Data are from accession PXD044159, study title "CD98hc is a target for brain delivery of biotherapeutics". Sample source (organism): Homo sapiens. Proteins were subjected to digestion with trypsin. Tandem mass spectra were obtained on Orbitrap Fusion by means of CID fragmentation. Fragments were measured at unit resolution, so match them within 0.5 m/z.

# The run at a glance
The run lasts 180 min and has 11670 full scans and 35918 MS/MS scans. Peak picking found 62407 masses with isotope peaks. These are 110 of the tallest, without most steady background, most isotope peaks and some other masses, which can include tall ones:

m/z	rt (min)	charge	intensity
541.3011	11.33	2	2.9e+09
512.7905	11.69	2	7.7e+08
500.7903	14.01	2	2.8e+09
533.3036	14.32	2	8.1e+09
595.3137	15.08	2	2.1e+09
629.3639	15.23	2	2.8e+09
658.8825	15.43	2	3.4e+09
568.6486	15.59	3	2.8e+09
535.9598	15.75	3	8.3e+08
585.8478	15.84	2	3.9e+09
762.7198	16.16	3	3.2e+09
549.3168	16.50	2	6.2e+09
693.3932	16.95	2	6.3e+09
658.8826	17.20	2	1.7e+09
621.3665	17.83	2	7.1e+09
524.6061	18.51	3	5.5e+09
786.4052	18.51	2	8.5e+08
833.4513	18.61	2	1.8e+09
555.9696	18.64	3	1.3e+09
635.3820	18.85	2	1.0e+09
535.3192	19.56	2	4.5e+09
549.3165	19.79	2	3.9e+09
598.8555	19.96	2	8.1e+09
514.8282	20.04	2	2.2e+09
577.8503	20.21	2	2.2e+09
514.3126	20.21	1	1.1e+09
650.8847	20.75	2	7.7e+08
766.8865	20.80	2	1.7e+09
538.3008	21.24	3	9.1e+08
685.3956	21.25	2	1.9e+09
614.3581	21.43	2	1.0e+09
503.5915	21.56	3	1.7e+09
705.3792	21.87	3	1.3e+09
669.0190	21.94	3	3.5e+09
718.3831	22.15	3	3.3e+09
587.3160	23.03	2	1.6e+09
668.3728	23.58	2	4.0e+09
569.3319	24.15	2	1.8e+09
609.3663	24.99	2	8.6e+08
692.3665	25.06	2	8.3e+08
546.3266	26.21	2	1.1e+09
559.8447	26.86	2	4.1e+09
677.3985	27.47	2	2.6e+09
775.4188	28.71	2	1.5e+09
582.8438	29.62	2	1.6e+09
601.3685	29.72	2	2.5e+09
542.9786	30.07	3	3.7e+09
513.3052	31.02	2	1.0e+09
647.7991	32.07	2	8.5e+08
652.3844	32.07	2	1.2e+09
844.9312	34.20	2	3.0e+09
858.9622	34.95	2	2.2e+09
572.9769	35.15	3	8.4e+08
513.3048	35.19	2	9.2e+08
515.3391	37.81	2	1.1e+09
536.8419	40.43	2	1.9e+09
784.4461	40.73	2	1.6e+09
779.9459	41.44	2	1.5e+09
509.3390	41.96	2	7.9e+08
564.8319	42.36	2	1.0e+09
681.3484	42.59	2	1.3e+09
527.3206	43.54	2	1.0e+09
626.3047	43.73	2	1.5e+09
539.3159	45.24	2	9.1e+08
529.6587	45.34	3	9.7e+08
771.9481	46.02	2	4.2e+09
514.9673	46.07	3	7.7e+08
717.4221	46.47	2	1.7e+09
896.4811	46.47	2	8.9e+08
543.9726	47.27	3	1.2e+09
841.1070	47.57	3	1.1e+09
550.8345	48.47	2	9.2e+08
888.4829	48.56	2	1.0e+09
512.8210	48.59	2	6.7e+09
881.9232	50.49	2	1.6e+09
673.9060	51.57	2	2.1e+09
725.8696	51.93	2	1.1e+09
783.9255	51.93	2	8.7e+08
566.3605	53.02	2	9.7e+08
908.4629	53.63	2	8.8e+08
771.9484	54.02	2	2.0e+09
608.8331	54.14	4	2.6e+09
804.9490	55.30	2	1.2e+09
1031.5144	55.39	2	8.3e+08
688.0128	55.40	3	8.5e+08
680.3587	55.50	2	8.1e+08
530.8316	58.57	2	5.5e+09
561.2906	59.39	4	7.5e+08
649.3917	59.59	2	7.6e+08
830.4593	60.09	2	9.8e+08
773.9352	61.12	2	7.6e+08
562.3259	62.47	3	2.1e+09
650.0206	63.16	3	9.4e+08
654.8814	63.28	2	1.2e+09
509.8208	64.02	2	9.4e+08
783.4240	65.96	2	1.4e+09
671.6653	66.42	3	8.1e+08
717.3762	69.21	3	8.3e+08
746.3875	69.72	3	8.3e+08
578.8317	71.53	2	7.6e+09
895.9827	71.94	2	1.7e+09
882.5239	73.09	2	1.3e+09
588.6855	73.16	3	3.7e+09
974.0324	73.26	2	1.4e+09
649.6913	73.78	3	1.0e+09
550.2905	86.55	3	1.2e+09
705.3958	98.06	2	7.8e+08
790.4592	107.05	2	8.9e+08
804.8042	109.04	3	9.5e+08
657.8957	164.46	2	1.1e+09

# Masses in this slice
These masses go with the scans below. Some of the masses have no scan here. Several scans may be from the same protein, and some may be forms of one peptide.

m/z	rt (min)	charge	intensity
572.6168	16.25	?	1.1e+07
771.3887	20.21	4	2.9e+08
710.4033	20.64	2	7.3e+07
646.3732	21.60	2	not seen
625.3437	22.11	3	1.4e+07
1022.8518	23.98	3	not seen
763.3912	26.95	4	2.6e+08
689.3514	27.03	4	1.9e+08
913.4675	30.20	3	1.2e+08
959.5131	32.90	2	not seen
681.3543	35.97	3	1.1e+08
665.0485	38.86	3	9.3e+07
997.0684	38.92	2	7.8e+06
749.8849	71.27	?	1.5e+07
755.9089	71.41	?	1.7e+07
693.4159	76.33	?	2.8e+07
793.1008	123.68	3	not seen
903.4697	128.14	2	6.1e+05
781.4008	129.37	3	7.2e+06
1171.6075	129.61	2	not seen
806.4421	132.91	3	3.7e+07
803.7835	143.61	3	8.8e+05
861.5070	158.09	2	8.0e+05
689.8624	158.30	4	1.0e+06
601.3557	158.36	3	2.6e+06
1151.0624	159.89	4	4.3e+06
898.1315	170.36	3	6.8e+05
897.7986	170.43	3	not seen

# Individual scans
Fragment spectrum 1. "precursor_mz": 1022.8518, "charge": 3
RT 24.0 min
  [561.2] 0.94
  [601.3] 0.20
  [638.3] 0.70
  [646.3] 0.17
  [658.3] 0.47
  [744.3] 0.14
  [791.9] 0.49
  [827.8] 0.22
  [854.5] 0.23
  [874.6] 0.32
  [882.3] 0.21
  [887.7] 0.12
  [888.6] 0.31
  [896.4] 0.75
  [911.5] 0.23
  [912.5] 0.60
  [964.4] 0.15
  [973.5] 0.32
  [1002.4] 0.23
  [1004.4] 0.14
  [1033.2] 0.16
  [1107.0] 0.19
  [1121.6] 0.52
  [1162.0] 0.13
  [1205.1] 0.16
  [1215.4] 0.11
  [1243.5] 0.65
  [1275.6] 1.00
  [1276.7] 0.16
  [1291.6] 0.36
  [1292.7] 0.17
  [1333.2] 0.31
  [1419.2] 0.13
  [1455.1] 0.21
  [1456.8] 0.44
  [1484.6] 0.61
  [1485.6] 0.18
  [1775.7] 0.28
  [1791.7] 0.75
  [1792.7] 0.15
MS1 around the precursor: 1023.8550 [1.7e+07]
Peak annotations:
601.3 → y4
658.3 → y5
854.5 → y7
911.5 → y8
1121.6 → y10
561.2 → y10^2+
1275.6 → y12
638.3 → y12^2+
791.9 → y15^2+
912.5 → y18^2+
1033.2 → y21^2+
1162.0 → y24^2+
1333.2 → y27^2+
744.3 → b5
1002.4 → b8
1243.5 → b11
1484.6 → b14
1791.7 → b17
896.4 → b17^2+
973.5 → b19^2+
1107.0 → b22^2+
1205.1 → b24^2+
964.4 → b19-H2O^2+
827.8 → b16^2+ or y16^2+
887.7 → b17-H2O^2+ or b17-NH3^2+
1276.7 → y12 isotope
1485.6 → b14 isotope
1792.7 → b17 isotope
Proposed peptides:
1. (tmt)-GDRGENGSP(ox)GAP(ox)GAP(ox)GHPGPP(ox)GPVGPAGK(tmt) - 30%
2. (tmt)-GDRGENGSP(ox)GAP(ox)GAPGHP(ox)GPP(ox)GPVGPAGK(tmt) - 5%
3. anything else - 65%
From: Collagen alpha-1(III) chain (COL3A1, P02461), if the peptide is right

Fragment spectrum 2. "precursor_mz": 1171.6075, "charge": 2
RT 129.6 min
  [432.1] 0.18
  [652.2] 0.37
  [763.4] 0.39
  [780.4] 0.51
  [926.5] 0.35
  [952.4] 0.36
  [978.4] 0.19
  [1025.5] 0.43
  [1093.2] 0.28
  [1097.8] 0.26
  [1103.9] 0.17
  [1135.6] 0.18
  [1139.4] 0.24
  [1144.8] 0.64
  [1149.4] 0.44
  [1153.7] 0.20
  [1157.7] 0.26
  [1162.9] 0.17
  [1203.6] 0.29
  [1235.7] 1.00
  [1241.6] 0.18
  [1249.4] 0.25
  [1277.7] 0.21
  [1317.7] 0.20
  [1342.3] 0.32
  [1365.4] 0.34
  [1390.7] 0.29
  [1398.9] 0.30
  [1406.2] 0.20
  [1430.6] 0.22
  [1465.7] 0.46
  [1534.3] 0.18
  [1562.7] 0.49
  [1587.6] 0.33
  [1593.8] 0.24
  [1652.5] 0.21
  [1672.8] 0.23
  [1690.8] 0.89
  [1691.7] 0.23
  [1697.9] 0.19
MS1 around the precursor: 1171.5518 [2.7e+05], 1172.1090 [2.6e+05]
Peak annotations:
780.4 → y4
952.4 → y6
1235.7 → y9
1465.7 → y11
1593.8 → y12
1690.8 → y13
432.1 → b2
652.2 → b4
978.4 → b7
1277.7 → b10
1390.7 → b11
1562.7 → b13
1672.8 → y13-H2O
1162.9 → precursor-H2O^2+
1691.7 → y13 isotope
Proposed peptides:
1. (tmt)-TTGYPQTEGLLGDC(cam)MLK(tmt) - 99%
From: Endophilin-A3 (SH3GL3, Q99963)

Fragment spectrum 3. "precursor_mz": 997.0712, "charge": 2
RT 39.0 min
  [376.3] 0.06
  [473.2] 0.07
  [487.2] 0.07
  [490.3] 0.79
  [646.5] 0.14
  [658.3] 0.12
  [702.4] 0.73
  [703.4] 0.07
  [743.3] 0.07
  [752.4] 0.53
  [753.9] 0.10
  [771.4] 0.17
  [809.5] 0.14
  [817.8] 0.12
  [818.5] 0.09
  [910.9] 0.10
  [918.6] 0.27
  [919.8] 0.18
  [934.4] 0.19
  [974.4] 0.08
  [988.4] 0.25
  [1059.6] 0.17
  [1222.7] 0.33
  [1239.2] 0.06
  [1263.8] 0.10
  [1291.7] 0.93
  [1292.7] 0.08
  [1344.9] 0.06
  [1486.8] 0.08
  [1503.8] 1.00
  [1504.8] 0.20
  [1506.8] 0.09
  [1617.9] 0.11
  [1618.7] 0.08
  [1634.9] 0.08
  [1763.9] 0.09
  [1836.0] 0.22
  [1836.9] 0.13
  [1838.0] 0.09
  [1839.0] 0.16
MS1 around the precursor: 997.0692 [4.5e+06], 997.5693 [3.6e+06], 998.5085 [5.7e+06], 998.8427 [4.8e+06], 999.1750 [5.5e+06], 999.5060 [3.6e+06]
Peak annotations:
376.3 → y1
490.3 → y2
702.4 → y4
1059.6 → y5
1222.7 → y6
1506.8 → y9
753.9 → y9^2+
1634.9 → y10
817.8 → y10^2+
487.2 → b2
658.3 → b4
771.4 → b5
934.4 → b6
1291.7 → b7
646.5 → b7^2+
1503.8 → b9
752.4 → b9^2+
1617.9 → b10
473.2 → y2-NH3
1486.8 → b9-NH3
743.3 → a5
1263.8 → a7
988.4 → precursor-H2O^2+
703.4 → y4 isotope
1292.7 → b7 isotope
1504.8 → b9 isotope
1618.7 → b10 isotope
Proposed peptides:
1. (tmt)-EQGNIYK(tmt)PN(deam)NK(tmt) - 99%
From: Caveolin-1 (CAV1, Q03135)

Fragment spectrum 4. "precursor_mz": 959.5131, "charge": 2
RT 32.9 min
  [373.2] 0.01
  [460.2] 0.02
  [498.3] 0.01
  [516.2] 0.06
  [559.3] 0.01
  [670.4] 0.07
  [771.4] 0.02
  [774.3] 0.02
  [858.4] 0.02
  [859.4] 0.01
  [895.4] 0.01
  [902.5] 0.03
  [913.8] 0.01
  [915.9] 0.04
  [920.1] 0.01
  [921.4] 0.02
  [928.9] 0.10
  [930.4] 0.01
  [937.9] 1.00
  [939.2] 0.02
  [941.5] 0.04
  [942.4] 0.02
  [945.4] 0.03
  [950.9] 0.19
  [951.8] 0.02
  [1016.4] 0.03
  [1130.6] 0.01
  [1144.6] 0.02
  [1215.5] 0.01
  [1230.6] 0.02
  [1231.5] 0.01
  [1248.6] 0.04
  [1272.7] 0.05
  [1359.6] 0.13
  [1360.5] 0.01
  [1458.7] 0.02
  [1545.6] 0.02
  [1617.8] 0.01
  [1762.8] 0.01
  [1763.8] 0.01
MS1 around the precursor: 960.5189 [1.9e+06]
Peak annotations:
373.2 → y3
460.2 → y4
670.4 → y6
771.4 → y7
945.4 → y9
1016.4 → y10
1144.6 → y11
1272.7 → y13
1359.6 → y14
559.3 → b3
774.3 → b6
902.5 → b7
1248.6 → b11
1458.7 → b13
1545.6 → b14
1230.6 → b11-H2O
1360.5 → y14 isotope
Proposed peptides:
1. (tmt)-ATR(cit)SGAQASSTPLSPTR - 90%
From: Prelamin-A/C (LMNA, P02545)

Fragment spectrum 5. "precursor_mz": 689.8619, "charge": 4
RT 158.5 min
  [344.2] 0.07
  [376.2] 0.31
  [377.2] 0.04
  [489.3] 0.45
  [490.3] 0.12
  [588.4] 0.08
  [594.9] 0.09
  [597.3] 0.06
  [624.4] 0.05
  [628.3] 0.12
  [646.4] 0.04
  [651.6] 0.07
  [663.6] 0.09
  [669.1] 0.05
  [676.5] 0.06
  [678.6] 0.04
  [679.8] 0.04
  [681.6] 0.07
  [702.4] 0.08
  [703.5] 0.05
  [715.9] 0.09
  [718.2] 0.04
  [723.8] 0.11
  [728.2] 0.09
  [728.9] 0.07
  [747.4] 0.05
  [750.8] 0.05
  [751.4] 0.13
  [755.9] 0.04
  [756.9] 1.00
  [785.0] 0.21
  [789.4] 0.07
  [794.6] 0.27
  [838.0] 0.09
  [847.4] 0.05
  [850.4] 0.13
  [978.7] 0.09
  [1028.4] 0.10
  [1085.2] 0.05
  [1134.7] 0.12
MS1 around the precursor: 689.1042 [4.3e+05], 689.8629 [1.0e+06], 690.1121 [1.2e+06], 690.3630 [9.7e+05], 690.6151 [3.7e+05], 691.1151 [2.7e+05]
Peak annotations:
376.2 → y1
489.3 → y2
588.4 → y3
702.4 → y4
594.9 → y8^2+
715.9 → y10^2+
751.4 → y11^2+
344.2 → b1
597.3 → b4
628.3 → b11^2+
663.6 → b12^2+
728.2 → b13^2+
785.0 → b14^2+
850.4 → b15^2+
978.7 → b17^2+
1028.4 → b18^2+
1134.7 → b20^2+
377.2 → y1 isotope
490.3 → y2 isotope
703.5 → y4 isotope
Proposed peptides:
1. (tmt)-NPGVGNGDDEAAELMQQVNVLK(tmt) - 90%
From: Microtubule-associated protein RP/EB family member 1 (MAPRE1, Q15691)

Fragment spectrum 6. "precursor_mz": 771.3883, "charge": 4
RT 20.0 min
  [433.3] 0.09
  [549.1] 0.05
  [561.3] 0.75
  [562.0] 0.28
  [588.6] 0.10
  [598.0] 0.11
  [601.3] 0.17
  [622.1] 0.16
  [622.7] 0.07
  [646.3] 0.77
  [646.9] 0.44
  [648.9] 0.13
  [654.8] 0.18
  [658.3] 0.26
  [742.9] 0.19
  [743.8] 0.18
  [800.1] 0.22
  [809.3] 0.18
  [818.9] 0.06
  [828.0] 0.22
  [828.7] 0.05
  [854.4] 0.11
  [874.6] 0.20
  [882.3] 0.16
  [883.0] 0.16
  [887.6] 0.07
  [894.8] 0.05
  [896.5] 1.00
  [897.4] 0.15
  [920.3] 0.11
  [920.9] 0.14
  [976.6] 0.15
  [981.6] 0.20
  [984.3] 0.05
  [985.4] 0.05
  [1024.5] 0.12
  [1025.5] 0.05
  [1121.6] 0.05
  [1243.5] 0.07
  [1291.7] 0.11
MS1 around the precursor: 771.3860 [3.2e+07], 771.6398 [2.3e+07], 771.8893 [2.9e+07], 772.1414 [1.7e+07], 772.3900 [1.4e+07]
Peak annotations:
433.3 → y2
601.3 → y4
658.3 → y5
854.4 → y7
1024.5 → y9
1121.6 → y10
561.3 → y10^2+
1291.7 → y12
646.3 → y12^2+
800.1 → y15^2+
920.9 → y18^2+
1243.5 → b11
622.7 → b11^2+
742.9 → b14^2+
828.0 → b16^2+
896.5 → b17^2+
981.6 → b19^2+
654.8 → b19^3+
809.3 → b24^3+
818.9 → b16-H2O^2+
1025.5 → y9 isotope
Proposed peptides:
1. (tmt)-GDRGENGSP(ox)GAP(ox)GAP(ox)GHP(ox)GPP(ox)GPVGPAGK(tmt) - 40%
2. anything else - 60%
From: Collagen alpha-1(III) chain (COL3A1, P02461), if the peptide is right

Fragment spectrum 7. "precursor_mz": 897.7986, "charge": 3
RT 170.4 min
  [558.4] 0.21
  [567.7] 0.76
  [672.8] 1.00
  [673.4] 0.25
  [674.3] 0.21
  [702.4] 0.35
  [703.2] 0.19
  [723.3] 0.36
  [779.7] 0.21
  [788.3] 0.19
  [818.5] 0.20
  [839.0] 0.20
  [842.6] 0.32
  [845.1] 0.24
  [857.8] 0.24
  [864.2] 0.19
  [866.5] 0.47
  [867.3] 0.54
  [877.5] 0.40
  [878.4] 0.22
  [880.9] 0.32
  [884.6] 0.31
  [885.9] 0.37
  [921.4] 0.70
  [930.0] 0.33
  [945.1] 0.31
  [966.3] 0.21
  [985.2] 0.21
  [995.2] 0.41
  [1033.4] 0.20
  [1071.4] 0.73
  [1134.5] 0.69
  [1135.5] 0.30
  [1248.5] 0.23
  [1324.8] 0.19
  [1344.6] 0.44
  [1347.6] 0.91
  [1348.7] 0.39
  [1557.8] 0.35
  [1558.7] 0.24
Peak annotations:
723.3 → y4
966.3 → y6
1134.5 → y8
1344.6 → y10
672.8 → y10^2+
885.9 → y14^2+
921.4 → b6
1248.5 → b9
1347.6 → b10
1557.8 → b12
985.2 → b16^2+
779.7 → y12^2+ or b12^2+
1135.5 → y8 isotope
1348.7 → b10 isotope
Proposed peptides:
1. (tmt)-QSSFEIPDDVPLPAGWEM(ox)AK(tmt) - 90%
From: Transcriptional coactivator YAP1 (YAP1, P46937)

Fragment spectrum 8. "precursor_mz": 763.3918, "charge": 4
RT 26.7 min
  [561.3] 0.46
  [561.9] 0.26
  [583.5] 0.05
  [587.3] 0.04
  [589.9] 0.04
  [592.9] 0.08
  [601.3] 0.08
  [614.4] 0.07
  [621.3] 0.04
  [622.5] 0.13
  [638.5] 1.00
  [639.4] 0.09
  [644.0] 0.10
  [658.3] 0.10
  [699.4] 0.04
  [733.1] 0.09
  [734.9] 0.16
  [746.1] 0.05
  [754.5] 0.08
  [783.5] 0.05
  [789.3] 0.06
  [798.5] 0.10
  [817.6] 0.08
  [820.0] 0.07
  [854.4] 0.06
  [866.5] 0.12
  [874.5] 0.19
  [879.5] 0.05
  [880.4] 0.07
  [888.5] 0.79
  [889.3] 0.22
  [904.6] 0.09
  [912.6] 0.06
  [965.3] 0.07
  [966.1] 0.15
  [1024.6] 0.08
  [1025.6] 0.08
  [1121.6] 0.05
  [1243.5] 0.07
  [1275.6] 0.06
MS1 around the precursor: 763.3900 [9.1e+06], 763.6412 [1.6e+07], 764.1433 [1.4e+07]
Peak annotations: nothing assigned
Proposed peptides: unidentified

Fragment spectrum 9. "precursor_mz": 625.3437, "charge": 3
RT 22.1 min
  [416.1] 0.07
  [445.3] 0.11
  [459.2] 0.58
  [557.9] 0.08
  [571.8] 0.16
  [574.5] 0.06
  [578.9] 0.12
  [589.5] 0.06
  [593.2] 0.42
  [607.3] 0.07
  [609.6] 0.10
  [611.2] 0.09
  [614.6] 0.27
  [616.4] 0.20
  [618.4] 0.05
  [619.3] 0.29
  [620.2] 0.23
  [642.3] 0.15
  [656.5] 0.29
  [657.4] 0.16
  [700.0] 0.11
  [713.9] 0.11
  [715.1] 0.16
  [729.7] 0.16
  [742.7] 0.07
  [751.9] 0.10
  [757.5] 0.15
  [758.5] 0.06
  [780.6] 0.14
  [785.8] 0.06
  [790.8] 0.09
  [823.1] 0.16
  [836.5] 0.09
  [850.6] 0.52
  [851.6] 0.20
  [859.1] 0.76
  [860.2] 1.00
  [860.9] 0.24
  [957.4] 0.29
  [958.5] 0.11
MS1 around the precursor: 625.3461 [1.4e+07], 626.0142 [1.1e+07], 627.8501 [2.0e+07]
Peak annotations:
618.4 → y6
860.2 → y9
957.4 → y10
416.1 → b2
459.2 → b5^2+
571.8 → b8^2+
713.9 → b11^2+
757.5 → b12^2+
850.6 → b14^2+
958.5 → y10 isotope
Proposed peptides:
1. (tmt)-GESGK(tmt)PGANGLSGER - 99%
From: Collagen alpha-1(III) chain (COL3A1, P02461)

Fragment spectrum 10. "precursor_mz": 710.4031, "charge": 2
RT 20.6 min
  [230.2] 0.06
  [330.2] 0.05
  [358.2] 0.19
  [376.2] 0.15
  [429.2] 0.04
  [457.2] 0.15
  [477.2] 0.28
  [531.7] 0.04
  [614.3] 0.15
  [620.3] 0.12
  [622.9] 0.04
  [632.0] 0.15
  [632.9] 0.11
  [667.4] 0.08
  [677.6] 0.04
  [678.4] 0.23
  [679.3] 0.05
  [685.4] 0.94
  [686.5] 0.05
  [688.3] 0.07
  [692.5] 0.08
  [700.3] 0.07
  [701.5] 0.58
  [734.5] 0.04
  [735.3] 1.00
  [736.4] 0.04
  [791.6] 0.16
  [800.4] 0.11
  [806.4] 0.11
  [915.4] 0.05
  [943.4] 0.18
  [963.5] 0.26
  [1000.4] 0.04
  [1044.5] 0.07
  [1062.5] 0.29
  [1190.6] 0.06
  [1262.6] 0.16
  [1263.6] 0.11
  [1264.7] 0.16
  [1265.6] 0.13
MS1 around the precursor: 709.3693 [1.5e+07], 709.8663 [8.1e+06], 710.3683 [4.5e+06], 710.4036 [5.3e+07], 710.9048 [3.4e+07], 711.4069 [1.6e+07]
Peak annotations:
376.2 → y1
477.2 → y2
614.3 → y3
685.4 → y4
800.4 → y5
963.5 → y6
1062.5 → y7
531.7 → y7^2+
358.2 → b1
457.2 → b2
620.3 → b3
735.3 → b4
806.4 → b5
943.4 → b6
667.4 → y4-H2O
330.2 → a1
429.2 → a2
915.4 → a6
701.5 → precursor-H2O^2+
686.5 → y4 isotope
736.4 → b4 isotope
Proposed peptides:
1. (tmt)-QVYDAHTK(tmt) - 99%
From: Caveolin-1 (CAV1, Q03135)

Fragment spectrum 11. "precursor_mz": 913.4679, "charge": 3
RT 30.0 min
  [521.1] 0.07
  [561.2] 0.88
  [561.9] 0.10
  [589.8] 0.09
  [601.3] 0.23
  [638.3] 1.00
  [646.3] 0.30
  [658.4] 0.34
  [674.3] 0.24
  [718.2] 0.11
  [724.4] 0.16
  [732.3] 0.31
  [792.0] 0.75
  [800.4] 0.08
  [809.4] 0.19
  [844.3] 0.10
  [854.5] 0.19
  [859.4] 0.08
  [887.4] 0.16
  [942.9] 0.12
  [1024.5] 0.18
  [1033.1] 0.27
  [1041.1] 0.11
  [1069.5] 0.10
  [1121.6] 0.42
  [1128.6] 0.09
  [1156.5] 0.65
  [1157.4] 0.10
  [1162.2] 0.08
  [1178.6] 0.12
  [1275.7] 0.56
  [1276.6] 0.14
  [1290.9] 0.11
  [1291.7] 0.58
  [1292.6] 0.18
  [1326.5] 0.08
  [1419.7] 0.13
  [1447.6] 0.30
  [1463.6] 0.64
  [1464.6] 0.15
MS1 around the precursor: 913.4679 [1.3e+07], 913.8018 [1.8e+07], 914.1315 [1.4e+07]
Peak annotations:
601.3 → y4
658.4 → y5
854.5 → y7
1024.5 → y9
1121.6 → y10
561.2 → y10^2+
1178.6 → y11
589.8 → y11^2+
1275.7 → y12
638.3 → y12^2+
792.0 → y15^2+
1033.1 → y21^2+
718.2 → y22^3+
1162.2 → y24^2+
674.3 → b5
844.3 → b7
1156.5 → b11
1326.5 → b13
1463.6 → b14
732.3 → b14^2+
809.4 → b16^2+
942.9 → b19^2+
1041.1 → b21^2+
1069.5 → b22^2+
800.4 → b16-H2O^2+
646.3 → a5
887.4 → a8
1157.4 → b11 isotope
1276.6 → y12 isotope
1464.6 → b14 isotope
Proposed peptides:
1. (tmt)-GENGSP(ox)GAP(ox)GAP(ox)GHPGPP(ox)GPVGPAGK(tmt) - 25%
2. (tmt)-GENGSP(ox)GAP(ox)GAPGHP(ox)GPP(ox)GPVGPAGK(tmt) - 10%
3. anything else - 65%
From: Collagen alpha-1(III) chain (COL3A1, P02461), if the peptide is right

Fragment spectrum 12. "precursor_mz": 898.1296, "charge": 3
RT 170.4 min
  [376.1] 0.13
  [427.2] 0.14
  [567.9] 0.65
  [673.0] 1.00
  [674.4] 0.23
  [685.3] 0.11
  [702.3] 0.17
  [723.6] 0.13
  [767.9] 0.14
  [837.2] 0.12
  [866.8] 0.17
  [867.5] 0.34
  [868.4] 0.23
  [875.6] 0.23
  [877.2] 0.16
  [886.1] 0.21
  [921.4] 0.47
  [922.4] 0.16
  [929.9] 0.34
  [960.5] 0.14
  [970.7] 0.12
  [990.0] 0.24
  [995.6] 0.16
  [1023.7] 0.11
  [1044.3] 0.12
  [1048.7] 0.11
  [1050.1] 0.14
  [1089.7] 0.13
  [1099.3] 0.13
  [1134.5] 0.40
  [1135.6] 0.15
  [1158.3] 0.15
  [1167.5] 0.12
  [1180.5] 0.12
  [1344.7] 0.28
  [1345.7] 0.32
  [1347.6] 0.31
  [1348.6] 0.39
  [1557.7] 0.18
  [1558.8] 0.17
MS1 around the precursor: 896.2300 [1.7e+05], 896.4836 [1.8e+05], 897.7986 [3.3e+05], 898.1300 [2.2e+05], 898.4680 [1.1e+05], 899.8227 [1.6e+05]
Peak annotations:
376.1 → y1
1134.5 → y8
567.9 → y8^2+
1344.7 → y10
673.0 → y10^2+
837.2 → y13^2+
886.1 → y14^2+
1167.5 → y19^2+
921.4 → b6
1347.6 → b10
674.4 → b10^2+
1557.7 → b12
427.2 → b2-H2O
922.4 → b6 isotope
1135.6 → y8 isotope
Proposed peptides:
1. (tmt)-QSSFEIPDDVPLPAGWEM(ox)AK(tmt) via the M+1 peak - 80%
2. anything else - 20%
From: Transcriptional coactivator YAP1 (YAP1, P46937), if the peptide is right

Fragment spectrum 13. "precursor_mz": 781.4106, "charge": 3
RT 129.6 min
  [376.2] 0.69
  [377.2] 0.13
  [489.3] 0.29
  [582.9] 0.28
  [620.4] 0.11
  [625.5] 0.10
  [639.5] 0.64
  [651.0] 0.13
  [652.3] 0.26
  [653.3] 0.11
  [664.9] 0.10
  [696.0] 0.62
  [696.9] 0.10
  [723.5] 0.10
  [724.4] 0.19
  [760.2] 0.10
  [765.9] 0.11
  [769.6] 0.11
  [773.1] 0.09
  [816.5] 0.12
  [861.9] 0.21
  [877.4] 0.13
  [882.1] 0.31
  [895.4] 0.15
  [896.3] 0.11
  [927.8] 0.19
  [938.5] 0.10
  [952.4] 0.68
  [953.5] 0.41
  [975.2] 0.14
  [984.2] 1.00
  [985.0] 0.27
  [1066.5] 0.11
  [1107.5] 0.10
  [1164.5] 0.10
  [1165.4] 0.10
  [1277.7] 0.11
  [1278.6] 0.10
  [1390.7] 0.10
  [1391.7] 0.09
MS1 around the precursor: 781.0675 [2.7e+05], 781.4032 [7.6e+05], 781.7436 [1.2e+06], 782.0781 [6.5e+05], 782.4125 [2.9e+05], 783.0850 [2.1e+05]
The same neutral mass as scan 2, at another charge and at about the same time. Shared peaks include scan 2's b4, b10, b11 and y6.
Peak annotations:
376.2 → y1
489.3 → y2
620.4 → y3
895.4 → y5
952.4 → y6
652.3 → b4
877.4 → b6
1107.5 → b8
1164.5 → b9
582.9 → b9^2+
1277.7 → b10
639.5 → b10^2+
1390.7 → b11
696.0 → b11^2+
861.9 → b14^2+
984.2 → b16^2+
773.1 → b13-H2O^2+
724.4 → b12^2+ or y11-H2O^2+
927.8 → y14^2+ or b15^2+
377.2 → y1 isotope
653.3 → b4 isotope
896.3 → y5 isotope
953.5 → y6 isotope
1278.6 → b10 isotope
1391.7 → b11 isotope
Proposed peptides:
1. (tmt)-TTGYPQTEGLLGDC(cam)MLK(tmt) - 99%
From: Endophilin-A3 (SH3GL3, Q99963)

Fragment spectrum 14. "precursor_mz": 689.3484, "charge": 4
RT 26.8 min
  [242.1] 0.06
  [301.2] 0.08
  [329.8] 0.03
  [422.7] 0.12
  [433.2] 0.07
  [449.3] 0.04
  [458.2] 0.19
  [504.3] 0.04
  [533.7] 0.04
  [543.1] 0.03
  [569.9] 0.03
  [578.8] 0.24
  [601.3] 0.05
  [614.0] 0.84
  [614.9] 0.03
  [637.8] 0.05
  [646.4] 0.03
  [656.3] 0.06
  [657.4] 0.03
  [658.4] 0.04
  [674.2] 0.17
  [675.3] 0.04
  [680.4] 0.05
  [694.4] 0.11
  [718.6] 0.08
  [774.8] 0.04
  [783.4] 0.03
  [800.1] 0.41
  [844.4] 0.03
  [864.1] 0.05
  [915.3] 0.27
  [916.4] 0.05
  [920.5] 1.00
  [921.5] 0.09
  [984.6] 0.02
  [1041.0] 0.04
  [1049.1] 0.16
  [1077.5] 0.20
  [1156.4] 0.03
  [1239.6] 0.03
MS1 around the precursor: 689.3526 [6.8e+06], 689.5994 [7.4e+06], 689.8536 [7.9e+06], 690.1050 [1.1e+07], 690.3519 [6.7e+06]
Peak annotations:
433.2 → y2
504.3 → y3
601.3 → y4
301.2 → y4^2+
658.4 → y5
329.8 → y5^2+
800.1 → y15^2+
533.7 → y15^3+
864.1 → y17^2+
920.5 → y18^2+
614.0 → y18^3+
984.6 → y20^2+
1041.0 → y21^2+
694.4 → y21^3+
674.2 → b5
844.4 → b7
422.7 → b7^2+
915.3 → b8
458.2 → b8^2+
1156.4 → b11
578.8 → b11^2+
1049.1 → b21^2+
1077.5 → b22^2+
656.3 → b5-H2O
675.3 → b5 isotope
916.4 → b8 isotope
Proposed peptides:
1. (tmt)-GENGSP(ox)GAP(ox)GAP(ox)GHP(ox)GPP(ox)GPVGPAGK(tmt) - 30%
2. anything else - 70%
From: Collagen alpha-1(III) chain (COL3A1, P02461), if the peptide is right

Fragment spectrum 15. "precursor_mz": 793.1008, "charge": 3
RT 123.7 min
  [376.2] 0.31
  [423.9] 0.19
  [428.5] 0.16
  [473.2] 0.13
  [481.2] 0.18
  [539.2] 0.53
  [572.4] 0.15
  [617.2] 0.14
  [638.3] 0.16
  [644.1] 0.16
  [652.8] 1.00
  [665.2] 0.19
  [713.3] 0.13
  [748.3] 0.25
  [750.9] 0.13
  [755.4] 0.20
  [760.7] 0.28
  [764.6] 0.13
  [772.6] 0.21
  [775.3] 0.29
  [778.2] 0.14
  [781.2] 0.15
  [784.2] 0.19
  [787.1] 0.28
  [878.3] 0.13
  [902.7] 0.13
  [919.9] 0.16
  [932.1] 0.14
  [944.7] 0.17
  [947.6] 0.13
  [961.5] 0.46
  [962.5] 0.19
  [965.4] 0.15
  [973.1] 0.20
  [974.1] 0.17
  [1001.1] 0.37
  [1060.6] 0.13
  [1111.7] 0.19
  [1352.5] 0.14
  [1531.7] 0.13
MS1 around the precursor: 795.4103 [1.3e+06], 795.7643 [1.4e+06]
Peak annotations:
376.2 → y1
539.2 → y2
423.9 → y5^2+
961.5 → y6
481.2 → y6^2+
1060.6 → y7
755.4 → b5
1531.7 → b12
919.9 → b15^2+
572.4 → y8-H2O^2+
617.2 → y14^3+ or y9^2+
1001.1 → y16-H2O^2+ or b16^2+
787.1 → precursor-H2O^3+
962.5 → y6 isotope
Proposed peptides:
1. (tmt)-EIGLLTC(cam)EATVN(deam)GHLYK(tmt) - 95%
From: Vascular endothelial growth factor receptor 1 (FLT1, P17948)

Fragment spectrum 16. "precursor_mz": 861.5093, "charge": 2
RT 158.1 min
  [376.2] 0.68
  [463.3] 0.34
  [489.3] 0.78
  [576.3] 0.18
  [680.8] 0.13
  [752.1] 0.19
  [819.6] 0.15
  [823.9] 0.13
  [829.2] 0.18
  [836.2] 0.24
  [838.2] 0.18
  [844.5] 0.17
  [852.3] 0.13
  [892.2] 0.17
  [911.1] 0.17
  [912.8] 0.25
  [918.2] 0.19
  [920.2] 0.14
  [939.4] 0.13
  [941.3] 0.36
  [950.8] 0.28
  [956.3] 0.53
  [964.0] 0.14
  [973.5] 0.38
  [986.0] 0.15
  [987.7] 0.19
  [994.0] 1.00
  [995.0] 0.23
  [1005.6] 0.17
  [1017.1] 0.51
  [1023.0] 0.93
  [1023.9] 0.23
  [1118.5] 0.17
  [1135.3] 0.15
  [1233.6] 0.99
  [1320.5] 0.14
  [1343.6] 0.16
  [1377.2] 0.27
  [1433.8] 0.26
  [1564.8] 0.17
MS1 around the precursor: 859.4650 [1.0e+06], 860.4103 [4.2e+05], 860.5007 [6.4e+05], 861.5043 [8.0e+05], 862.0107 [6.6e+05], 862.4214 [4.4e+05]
Peak annotations:
376.2 → y1
489.3 → y2
892.2 → b5
1005.6 → b6
1118.5 → b7
1233.6 → b8
852.3 → precursor-H2O^2+
Proposed peptides:
1. (tmt)-LEYEQLLDIK(tmt) - 99%
From: Keratin, type I cytoskeletal 27 (KRT27, Q7Z3Y8) (or a close relative), a common contaminant

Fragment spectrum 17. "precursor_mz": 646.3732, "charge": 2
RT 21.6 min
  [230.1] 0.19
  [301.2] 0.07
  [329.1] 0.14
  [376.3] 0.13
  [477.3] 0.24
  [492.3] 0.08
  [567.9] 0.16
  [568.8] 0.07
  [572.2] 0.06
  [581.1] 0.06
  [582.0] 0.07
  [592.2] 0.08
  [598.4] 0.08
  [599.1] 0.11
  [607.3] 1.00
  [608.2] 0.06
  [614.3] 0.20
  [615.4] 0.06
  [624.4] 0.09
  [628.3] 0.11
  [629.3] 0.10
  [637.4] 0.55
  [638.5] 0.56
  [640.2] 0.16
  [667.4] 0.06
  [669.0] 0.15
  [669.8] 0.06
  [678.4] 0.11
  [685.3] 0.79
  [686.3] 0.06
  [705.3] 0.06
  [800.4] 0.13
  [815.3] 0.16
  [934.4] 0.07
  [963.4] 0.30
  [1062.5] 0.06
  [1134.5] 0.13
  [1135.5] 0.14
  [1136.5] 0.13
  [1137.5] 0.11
Compared with scan 10, this peptide measures about 128.06 Da lighter. Shared peaks include that scan's y1, y2, y3, y4, y5 and y6. Moved by the same mass: that scan's b2 to 329.1 (b1 here), b3 to 492.3 (b2 here), b4 to 607.3 (b3 here), b5 to 678.4 (b4 here), b6 to 815.3 (b5 here).
Peak annotations:
376.3 → y1
477.3 → y2
614.3 → y3
685.3 → y4
800.4 → y5
963.4 → y6
329.1 → b1
492.3 → b2
607.3 → b3
678.4 → b4
815.3 → b5
667.4 → y4-H2O
301.2 → a1
637.4 → precursor-H2O^2+
608.2 → b3 isotope
615.4 → y3 isotope
686.3 → y4 isotope
Proposed peptides:
1. (tmt)-VYDAHTK(tmt) - 99%
From: Caveolin-1 (CAV1, Q03135)

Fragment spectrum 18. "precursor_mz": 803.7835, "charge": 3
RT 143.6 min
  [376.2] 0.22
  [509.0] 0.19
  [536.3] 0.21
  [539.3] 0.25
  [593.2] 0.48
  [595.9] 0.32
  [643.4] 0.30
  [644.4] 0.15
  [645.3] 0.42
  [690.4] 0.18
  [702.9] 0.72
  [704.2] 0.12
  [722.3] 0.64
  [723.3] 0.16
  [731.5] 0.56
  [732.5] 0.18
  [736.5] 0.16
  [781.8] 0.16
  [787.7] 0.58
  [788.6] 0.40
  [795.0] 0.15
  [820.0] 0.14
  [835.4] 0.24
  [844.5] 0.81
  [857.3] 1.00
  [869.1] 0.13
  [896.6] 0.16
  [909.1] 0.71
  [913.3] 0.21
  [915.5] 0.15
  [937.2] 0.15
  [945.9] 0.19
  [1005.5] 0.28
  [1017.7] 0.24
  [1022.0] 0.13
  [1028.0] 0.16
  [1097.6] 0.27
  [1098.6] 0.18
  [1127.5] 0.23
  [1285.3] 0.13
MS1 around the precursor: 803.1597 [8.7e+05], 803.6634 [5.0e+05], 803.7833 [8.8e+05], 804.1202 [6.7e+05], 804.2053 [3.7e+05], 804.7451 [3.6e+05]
Peak annotations:
376.2 → y1
536.3 → y2
593.2 → y3
722.3 → y4
835.4 → y5
1005.5 → y7
539.3 → b5^2+
595.9 → b6^2+
645.3 → b7^2+
702.9 → b8^2+
787.7 → b10^2+
844.5 → b11^2+
909.1 → b12^2+
1017.7 → b14^2+
704.2 → y4-H2O
731.5 → y11^2+ or b9^2+
723.3 → y4 isotope
Proposed peptides:
1. (tmt)-K(tmt)TEMEIVDGLIEGC(cam)K(tmt) - 99%
From: Reversion-inducing cysteine-rich protein with Kazal motifs (RECK, O95980)

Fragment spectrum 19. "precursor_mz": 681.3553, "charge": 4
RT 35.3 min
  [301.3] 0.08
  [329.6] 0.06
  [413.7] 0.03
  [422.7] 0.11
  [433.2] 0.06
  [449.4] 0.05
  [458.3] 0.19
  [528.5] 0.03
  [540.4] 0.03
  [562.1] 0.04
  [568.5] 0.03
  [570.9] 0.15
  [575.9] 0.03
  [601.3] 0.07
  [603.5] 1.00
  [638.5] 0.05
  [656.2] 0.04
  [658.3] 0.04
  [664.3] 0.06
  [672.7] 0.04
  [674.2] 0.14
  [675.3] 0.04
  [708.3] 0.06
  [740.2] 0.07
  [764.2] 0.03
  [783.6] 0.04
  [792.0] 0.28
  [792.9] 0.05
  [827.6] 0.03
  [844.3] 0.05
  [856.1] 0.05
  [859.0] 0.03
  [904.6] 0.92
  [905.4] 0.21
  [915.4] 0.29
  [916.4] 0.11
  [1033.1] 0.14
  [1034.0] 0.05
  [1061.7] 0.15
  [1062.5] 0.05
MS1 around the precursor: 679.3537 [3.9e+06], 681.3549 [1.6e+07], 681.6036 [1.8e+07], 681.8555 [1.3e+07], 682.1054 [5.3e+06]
Peak annotations:
433.2 → y2
601.3 → y4
301.3 → y4^2+
658.3 → y5
792.0 → y15^2+
827.6 → y16^2+
856.1 → y17^2+
904.6 → y18^2+
603.5 → y18^3+
674.2 → b5
844.3 → b7
422.7 → b7^2+
915.4 → b8
458.3 → b8^2+
1033.1 → b21^2+
1061.7 → b22^2+
570.9 → b11^2+ or y17^3+
675.3 → b5 isotope
916.4 → b8 isotope
Proposed peptides:
1. (tmt)-GENGSP(ox)GAPGAP(ox)GHP(ox)GPPGPVGPAGK(tmt) - 10%
2. (tmt)-GENGSP(ox)GAPGAP(ox)GHPGPP(ox)GPVGPAGK(tmt) - 10%
3. (tmt)-GENGSP(ox)GAPGAPGHP(ox)GPP(ox)GPVGPAGK(tmt) - 10%
4. anything else - 70%
From: Collagen alpha-1(III) chain (COL3A1, P02461), if the peptide is right

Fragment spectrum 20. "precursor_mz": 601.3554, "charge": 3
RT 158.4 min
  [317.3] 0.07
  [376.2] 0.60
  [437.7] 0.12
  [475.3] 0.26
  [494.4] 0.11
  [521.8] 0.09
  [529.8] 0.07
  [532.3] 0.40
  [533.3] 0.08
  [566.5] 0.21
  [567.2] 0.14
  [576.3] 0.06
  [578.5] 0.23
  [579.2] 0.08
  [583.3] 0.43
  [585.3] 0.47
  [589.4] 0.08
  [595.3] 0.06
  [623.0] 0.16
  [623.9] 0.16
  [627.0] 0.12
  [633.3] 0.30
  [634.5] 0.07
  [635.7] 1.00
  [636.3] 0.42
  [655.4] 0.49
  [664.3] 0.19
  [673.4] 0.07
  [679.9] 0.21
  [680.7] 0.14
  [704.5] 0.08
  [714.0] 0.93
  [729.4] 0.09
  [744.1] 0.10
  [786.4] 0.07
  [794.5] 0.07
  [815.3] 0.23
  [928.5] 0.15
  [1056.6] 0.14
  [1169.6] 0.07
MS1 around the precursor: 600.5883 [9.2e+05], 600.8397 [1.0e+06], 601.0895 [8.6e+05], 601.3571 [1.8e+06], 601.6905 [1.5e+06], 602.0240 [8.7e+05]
Peak annotations:
376.2 → y1
475.3 → y2
532.3 → y3
633.3 → y4
317.3 → y4^2+
437.7 → y6^2+
494.4 → y7^2+
529.8 → y8^2+
744.1 → y12^2+
794.5 → y13^2+
673.4 → b6
815.3 → b8
928.5 → b9
1056.6 → b10
1169.6 → b11
585.3 → b11^2+
635.7 → b12^2+
664.3 → b13^2+
714.0 → b14^2+
729.4 → y5-NH3
576.3 → b11-H2O^2+
627.0 → b12-H2O^2+
655.4 → b13-H2O^2+
595.3 → precursor-H2O^3+
533.3 → y3 isotope
634.5 → y4 isotope
Proposed peptides:
1. TLTDELAALQITGVK(tmt) - 99%
From: Estradiol 17-beta-dehydrogenase 11 (HSD17B11, Q8NBQ5)

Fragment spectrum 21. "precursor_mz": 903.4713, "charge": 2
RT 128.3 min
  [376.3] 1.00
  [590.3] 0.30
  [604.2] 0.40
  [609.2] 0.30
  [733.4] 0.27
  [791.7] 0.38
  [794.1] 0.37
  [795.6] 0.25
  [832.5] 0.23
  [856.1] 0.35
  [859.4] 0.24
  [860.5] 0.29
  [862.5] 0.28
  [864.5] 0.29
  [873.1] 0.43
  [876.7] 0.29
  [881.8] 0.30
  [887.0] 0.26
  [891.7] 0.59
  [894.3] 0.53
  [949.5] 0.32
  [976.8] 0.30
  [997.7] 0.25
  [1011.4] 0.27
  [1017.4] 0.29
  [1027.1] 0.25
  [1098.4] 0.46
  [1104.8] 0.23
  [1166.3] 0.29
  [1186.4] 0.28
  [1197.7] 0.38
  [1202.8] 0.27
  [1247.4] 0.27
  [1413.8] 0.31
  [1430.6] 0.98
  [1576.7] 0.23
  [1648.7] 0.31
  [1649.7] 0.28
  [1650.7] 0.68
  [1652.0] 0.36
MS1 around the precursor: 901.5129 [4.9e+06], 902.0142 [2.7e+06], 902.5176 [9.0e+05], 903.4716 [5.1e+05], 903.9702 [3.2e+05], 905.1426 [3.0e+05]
Peak annotations:
376.3 → y1
604.2 → y3
733.4 → y4
864.5 → y5
1011.4 → y6
1098.4 → y7
1197.7 → y8
1413.8 → y10
609.2 → b3
795.6 → b5
1202.8 → b8
1430.6 → b10
894.3 → precursor-H2O^2+
Proposed peptides:
1. (tmt)-YSEVSFMELDK(tmt) - 99%
From: Nuclear receptor-binding protein 2 (NRBP2, Q9NSY0)

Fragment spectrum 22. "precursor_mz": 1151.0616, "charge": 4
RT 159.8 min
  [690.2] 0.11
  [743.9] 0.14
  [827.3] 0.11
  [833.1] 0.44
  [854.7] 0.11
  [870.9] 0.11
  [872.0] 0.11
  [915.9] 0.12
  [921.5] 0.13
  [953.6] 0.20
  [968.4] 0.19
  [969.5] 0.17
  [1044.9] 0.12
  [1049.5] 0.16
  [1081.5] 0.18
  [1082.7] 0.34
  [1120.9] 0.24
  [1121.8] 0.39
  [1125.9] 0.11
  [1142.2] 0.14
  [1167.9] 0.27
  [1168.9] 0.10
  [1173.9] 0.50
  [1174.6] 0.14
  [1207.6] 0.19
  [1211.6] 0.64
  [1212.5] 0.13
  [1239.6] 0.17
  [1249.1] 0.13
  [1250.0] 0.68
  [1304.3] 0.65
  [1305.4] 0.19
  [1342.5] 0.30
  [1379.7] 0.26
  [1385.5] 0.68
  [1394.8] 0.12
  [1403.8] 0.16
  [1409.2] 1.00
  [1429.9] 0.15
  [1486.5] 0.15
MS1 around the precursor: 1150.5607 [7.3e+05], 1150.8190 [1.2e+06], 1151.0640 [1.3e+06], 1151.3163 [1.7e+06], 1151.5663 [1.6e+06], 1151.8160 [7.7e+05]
Peak annotations:
690.2 → y4
968.4 → y6
1081.5 → y7
1239.6 → y9
872.0 → y13^2+
915.9 → b11^2+
1429.9 → b21^2+
953.6 → b21^3+
1486.5 → b22^2+
1173.9 → b27^3+
1211.6 → b28^3+
1250.0 → b29^3+
1304.3 → b30^3+
1342.5 → b31^3+
1409.2 → b33^3+
Proposed peptides:
1. (tmt)-DDK(tmt)PVNC(cam)HQYDGLVELATIC(cam)ALC(cam)N(deam)DSALDYNEAK(tmt) via the M+1 peak - 30%
2. (tmt)-DDK(tmt)PVN(deam)C(cam)HQYDGLVELATIC(cam)ALC(cam)NDSALDYNEAK(tmt) via the M+1 peak - 30%
3. (tmt)-DDK(tmt)PVNC(cam)HQYDGLVELATIC(cam)ALC(cam)NDSALDYN(deam)EAK(tmt) via the M+1 peak - 10%
4. (tmt)-DDK(tmt)PVNC(cam)HQ(deam)YDGLVELATIC(cam)ALC(cam)NDSALDYNEAK(tmt) via the M+1 peak - 5%
5. anything else - 25%
From: Sarcoplasmic/endoplasmic reticulum calcium ATPase 2 (ATP2A2, P16615), if the peptide is right

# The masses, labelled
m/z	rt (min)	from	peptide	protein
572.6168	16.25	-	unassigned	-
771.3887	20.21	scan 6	(tmt)-GDRGENGSP(ox)GAP(ox)GAP(ox)GHP(ox)GPP(ox)GPVGPAGK(tmt) (only a guess)	COL3A1, if the peptide is right
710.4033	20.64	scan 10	(tmt)-QVYDAHTK(tmt)	CAV1
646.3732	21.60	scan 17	(tmt)-VYDAHTK(tmt)	CAV1
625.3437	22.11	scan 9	(tmt)-GESGK(tmt)PGANGLSGER	COL3A1
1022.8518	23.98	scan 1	(tmt)-GDRGENGSP(ox)GAP(ox)GAP(ox)GHPGPP(ox)GPVGPAGK(tmt) (only a guess)	COL3A1, if the peptide is right
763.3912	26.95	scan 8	unassigned	-
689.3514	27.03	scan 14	(tmt)-GENGSP(ox)GAP(ox)GAP(ox)GHP(ox)GPP(ox)GPVGPAGK(tmt) (only a guess)	COL3A1, if the peptide is right
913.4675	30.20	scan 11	(tmt)-GENGSP(ox)GAP(ox)GAP(ox)GHPGPP(ox)GPVGPAGK(tmt) (only a guess)	COL3A1, if the peptide is right
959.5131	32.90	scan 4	(tmt)-ATR(cit)SGAQASSTPLSPTR	LMNA
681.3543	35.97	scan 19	(tmt)-GENGSP(ox)GAPGAP(ox)GHP(ox)GPPGPVGPAGK(tmt) (only a guess)	COL3A1, if the peptide is right
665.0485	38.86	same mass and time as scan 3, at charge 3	(tmt)-EQGNIYK(tmt)PN(deam)NK(tmt)	CAV1
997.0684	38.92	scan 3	(tmt)-EQGNIYK(tmt)PN(deam)NK(tmt)	CAV1
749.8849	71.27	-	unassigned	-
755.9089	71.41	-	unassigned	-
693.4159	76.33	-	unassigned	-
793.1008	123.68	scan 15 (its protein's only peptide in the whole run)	(tmt)-EIGLLTC(cam)EATVN(deam)GHLYK(tmt)	FLT1 (rests on one peptide)
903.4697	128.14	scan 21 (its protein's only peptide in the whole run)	(tmt)-YSEVSFMELDK(tmt)	NRBP2 (rests on one peptide)
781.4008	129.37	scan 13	(tmt)-TTGYPQTEGLLGDC(cam)MLK(tmt)	SH3GL3
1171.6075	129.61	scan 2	(tmt)-TTGYPQTEGLLGDC(cam)MLK(tmt)	SH3GL3
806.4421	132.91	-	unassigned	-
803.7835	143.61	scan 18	(tmt)-K(tmt)TEMEIVDGLIEGC(cam)K(tmt)	RECK
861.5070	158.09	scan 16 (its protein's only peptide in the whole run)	(tmt)-LEYEQLLDIK(tmt)	KRT27 (or a close relative), a contaminant (rests on one peptide)
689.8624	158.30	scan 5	(tmt)-NPGVGNGDDEAAELMQQVNVLK(tmt)	MAPRE1
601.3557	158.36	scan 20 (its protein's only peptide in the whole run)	TLTDELAALQITGVK(tmt)	HSD17B11 (rests on one peptide)
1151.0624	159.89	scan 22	(tmt)-DDK(tmt)PVNC(cam)HQYDGLVELATIC(cam)ALC(cam)N(deam)DSALDYNEAK(tmt) via the M+1 peak (only a guess)	ATP2A2, if the peptide is right
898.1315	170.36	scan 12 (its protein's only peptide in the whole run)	(tmt)-QSSFEIPDDVPLPAGWEM(ox)AK(tmt) via the M+1 peak (uncertain)	YAP1, if the peptide is right (rests on one peptide)
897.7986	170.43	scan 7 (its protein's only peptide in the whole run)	(tmt)-QSSFEIPDDVPLPAGWEM(ox)AK(tmt)	YAP1 (rests on one peptide)

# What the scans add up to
- Scans 3, 10 and 17: 3 peptides of Caveolin-1 (CAV1, Q03135). These scans cover residues 20-30 and 40-47 of its 178 residues.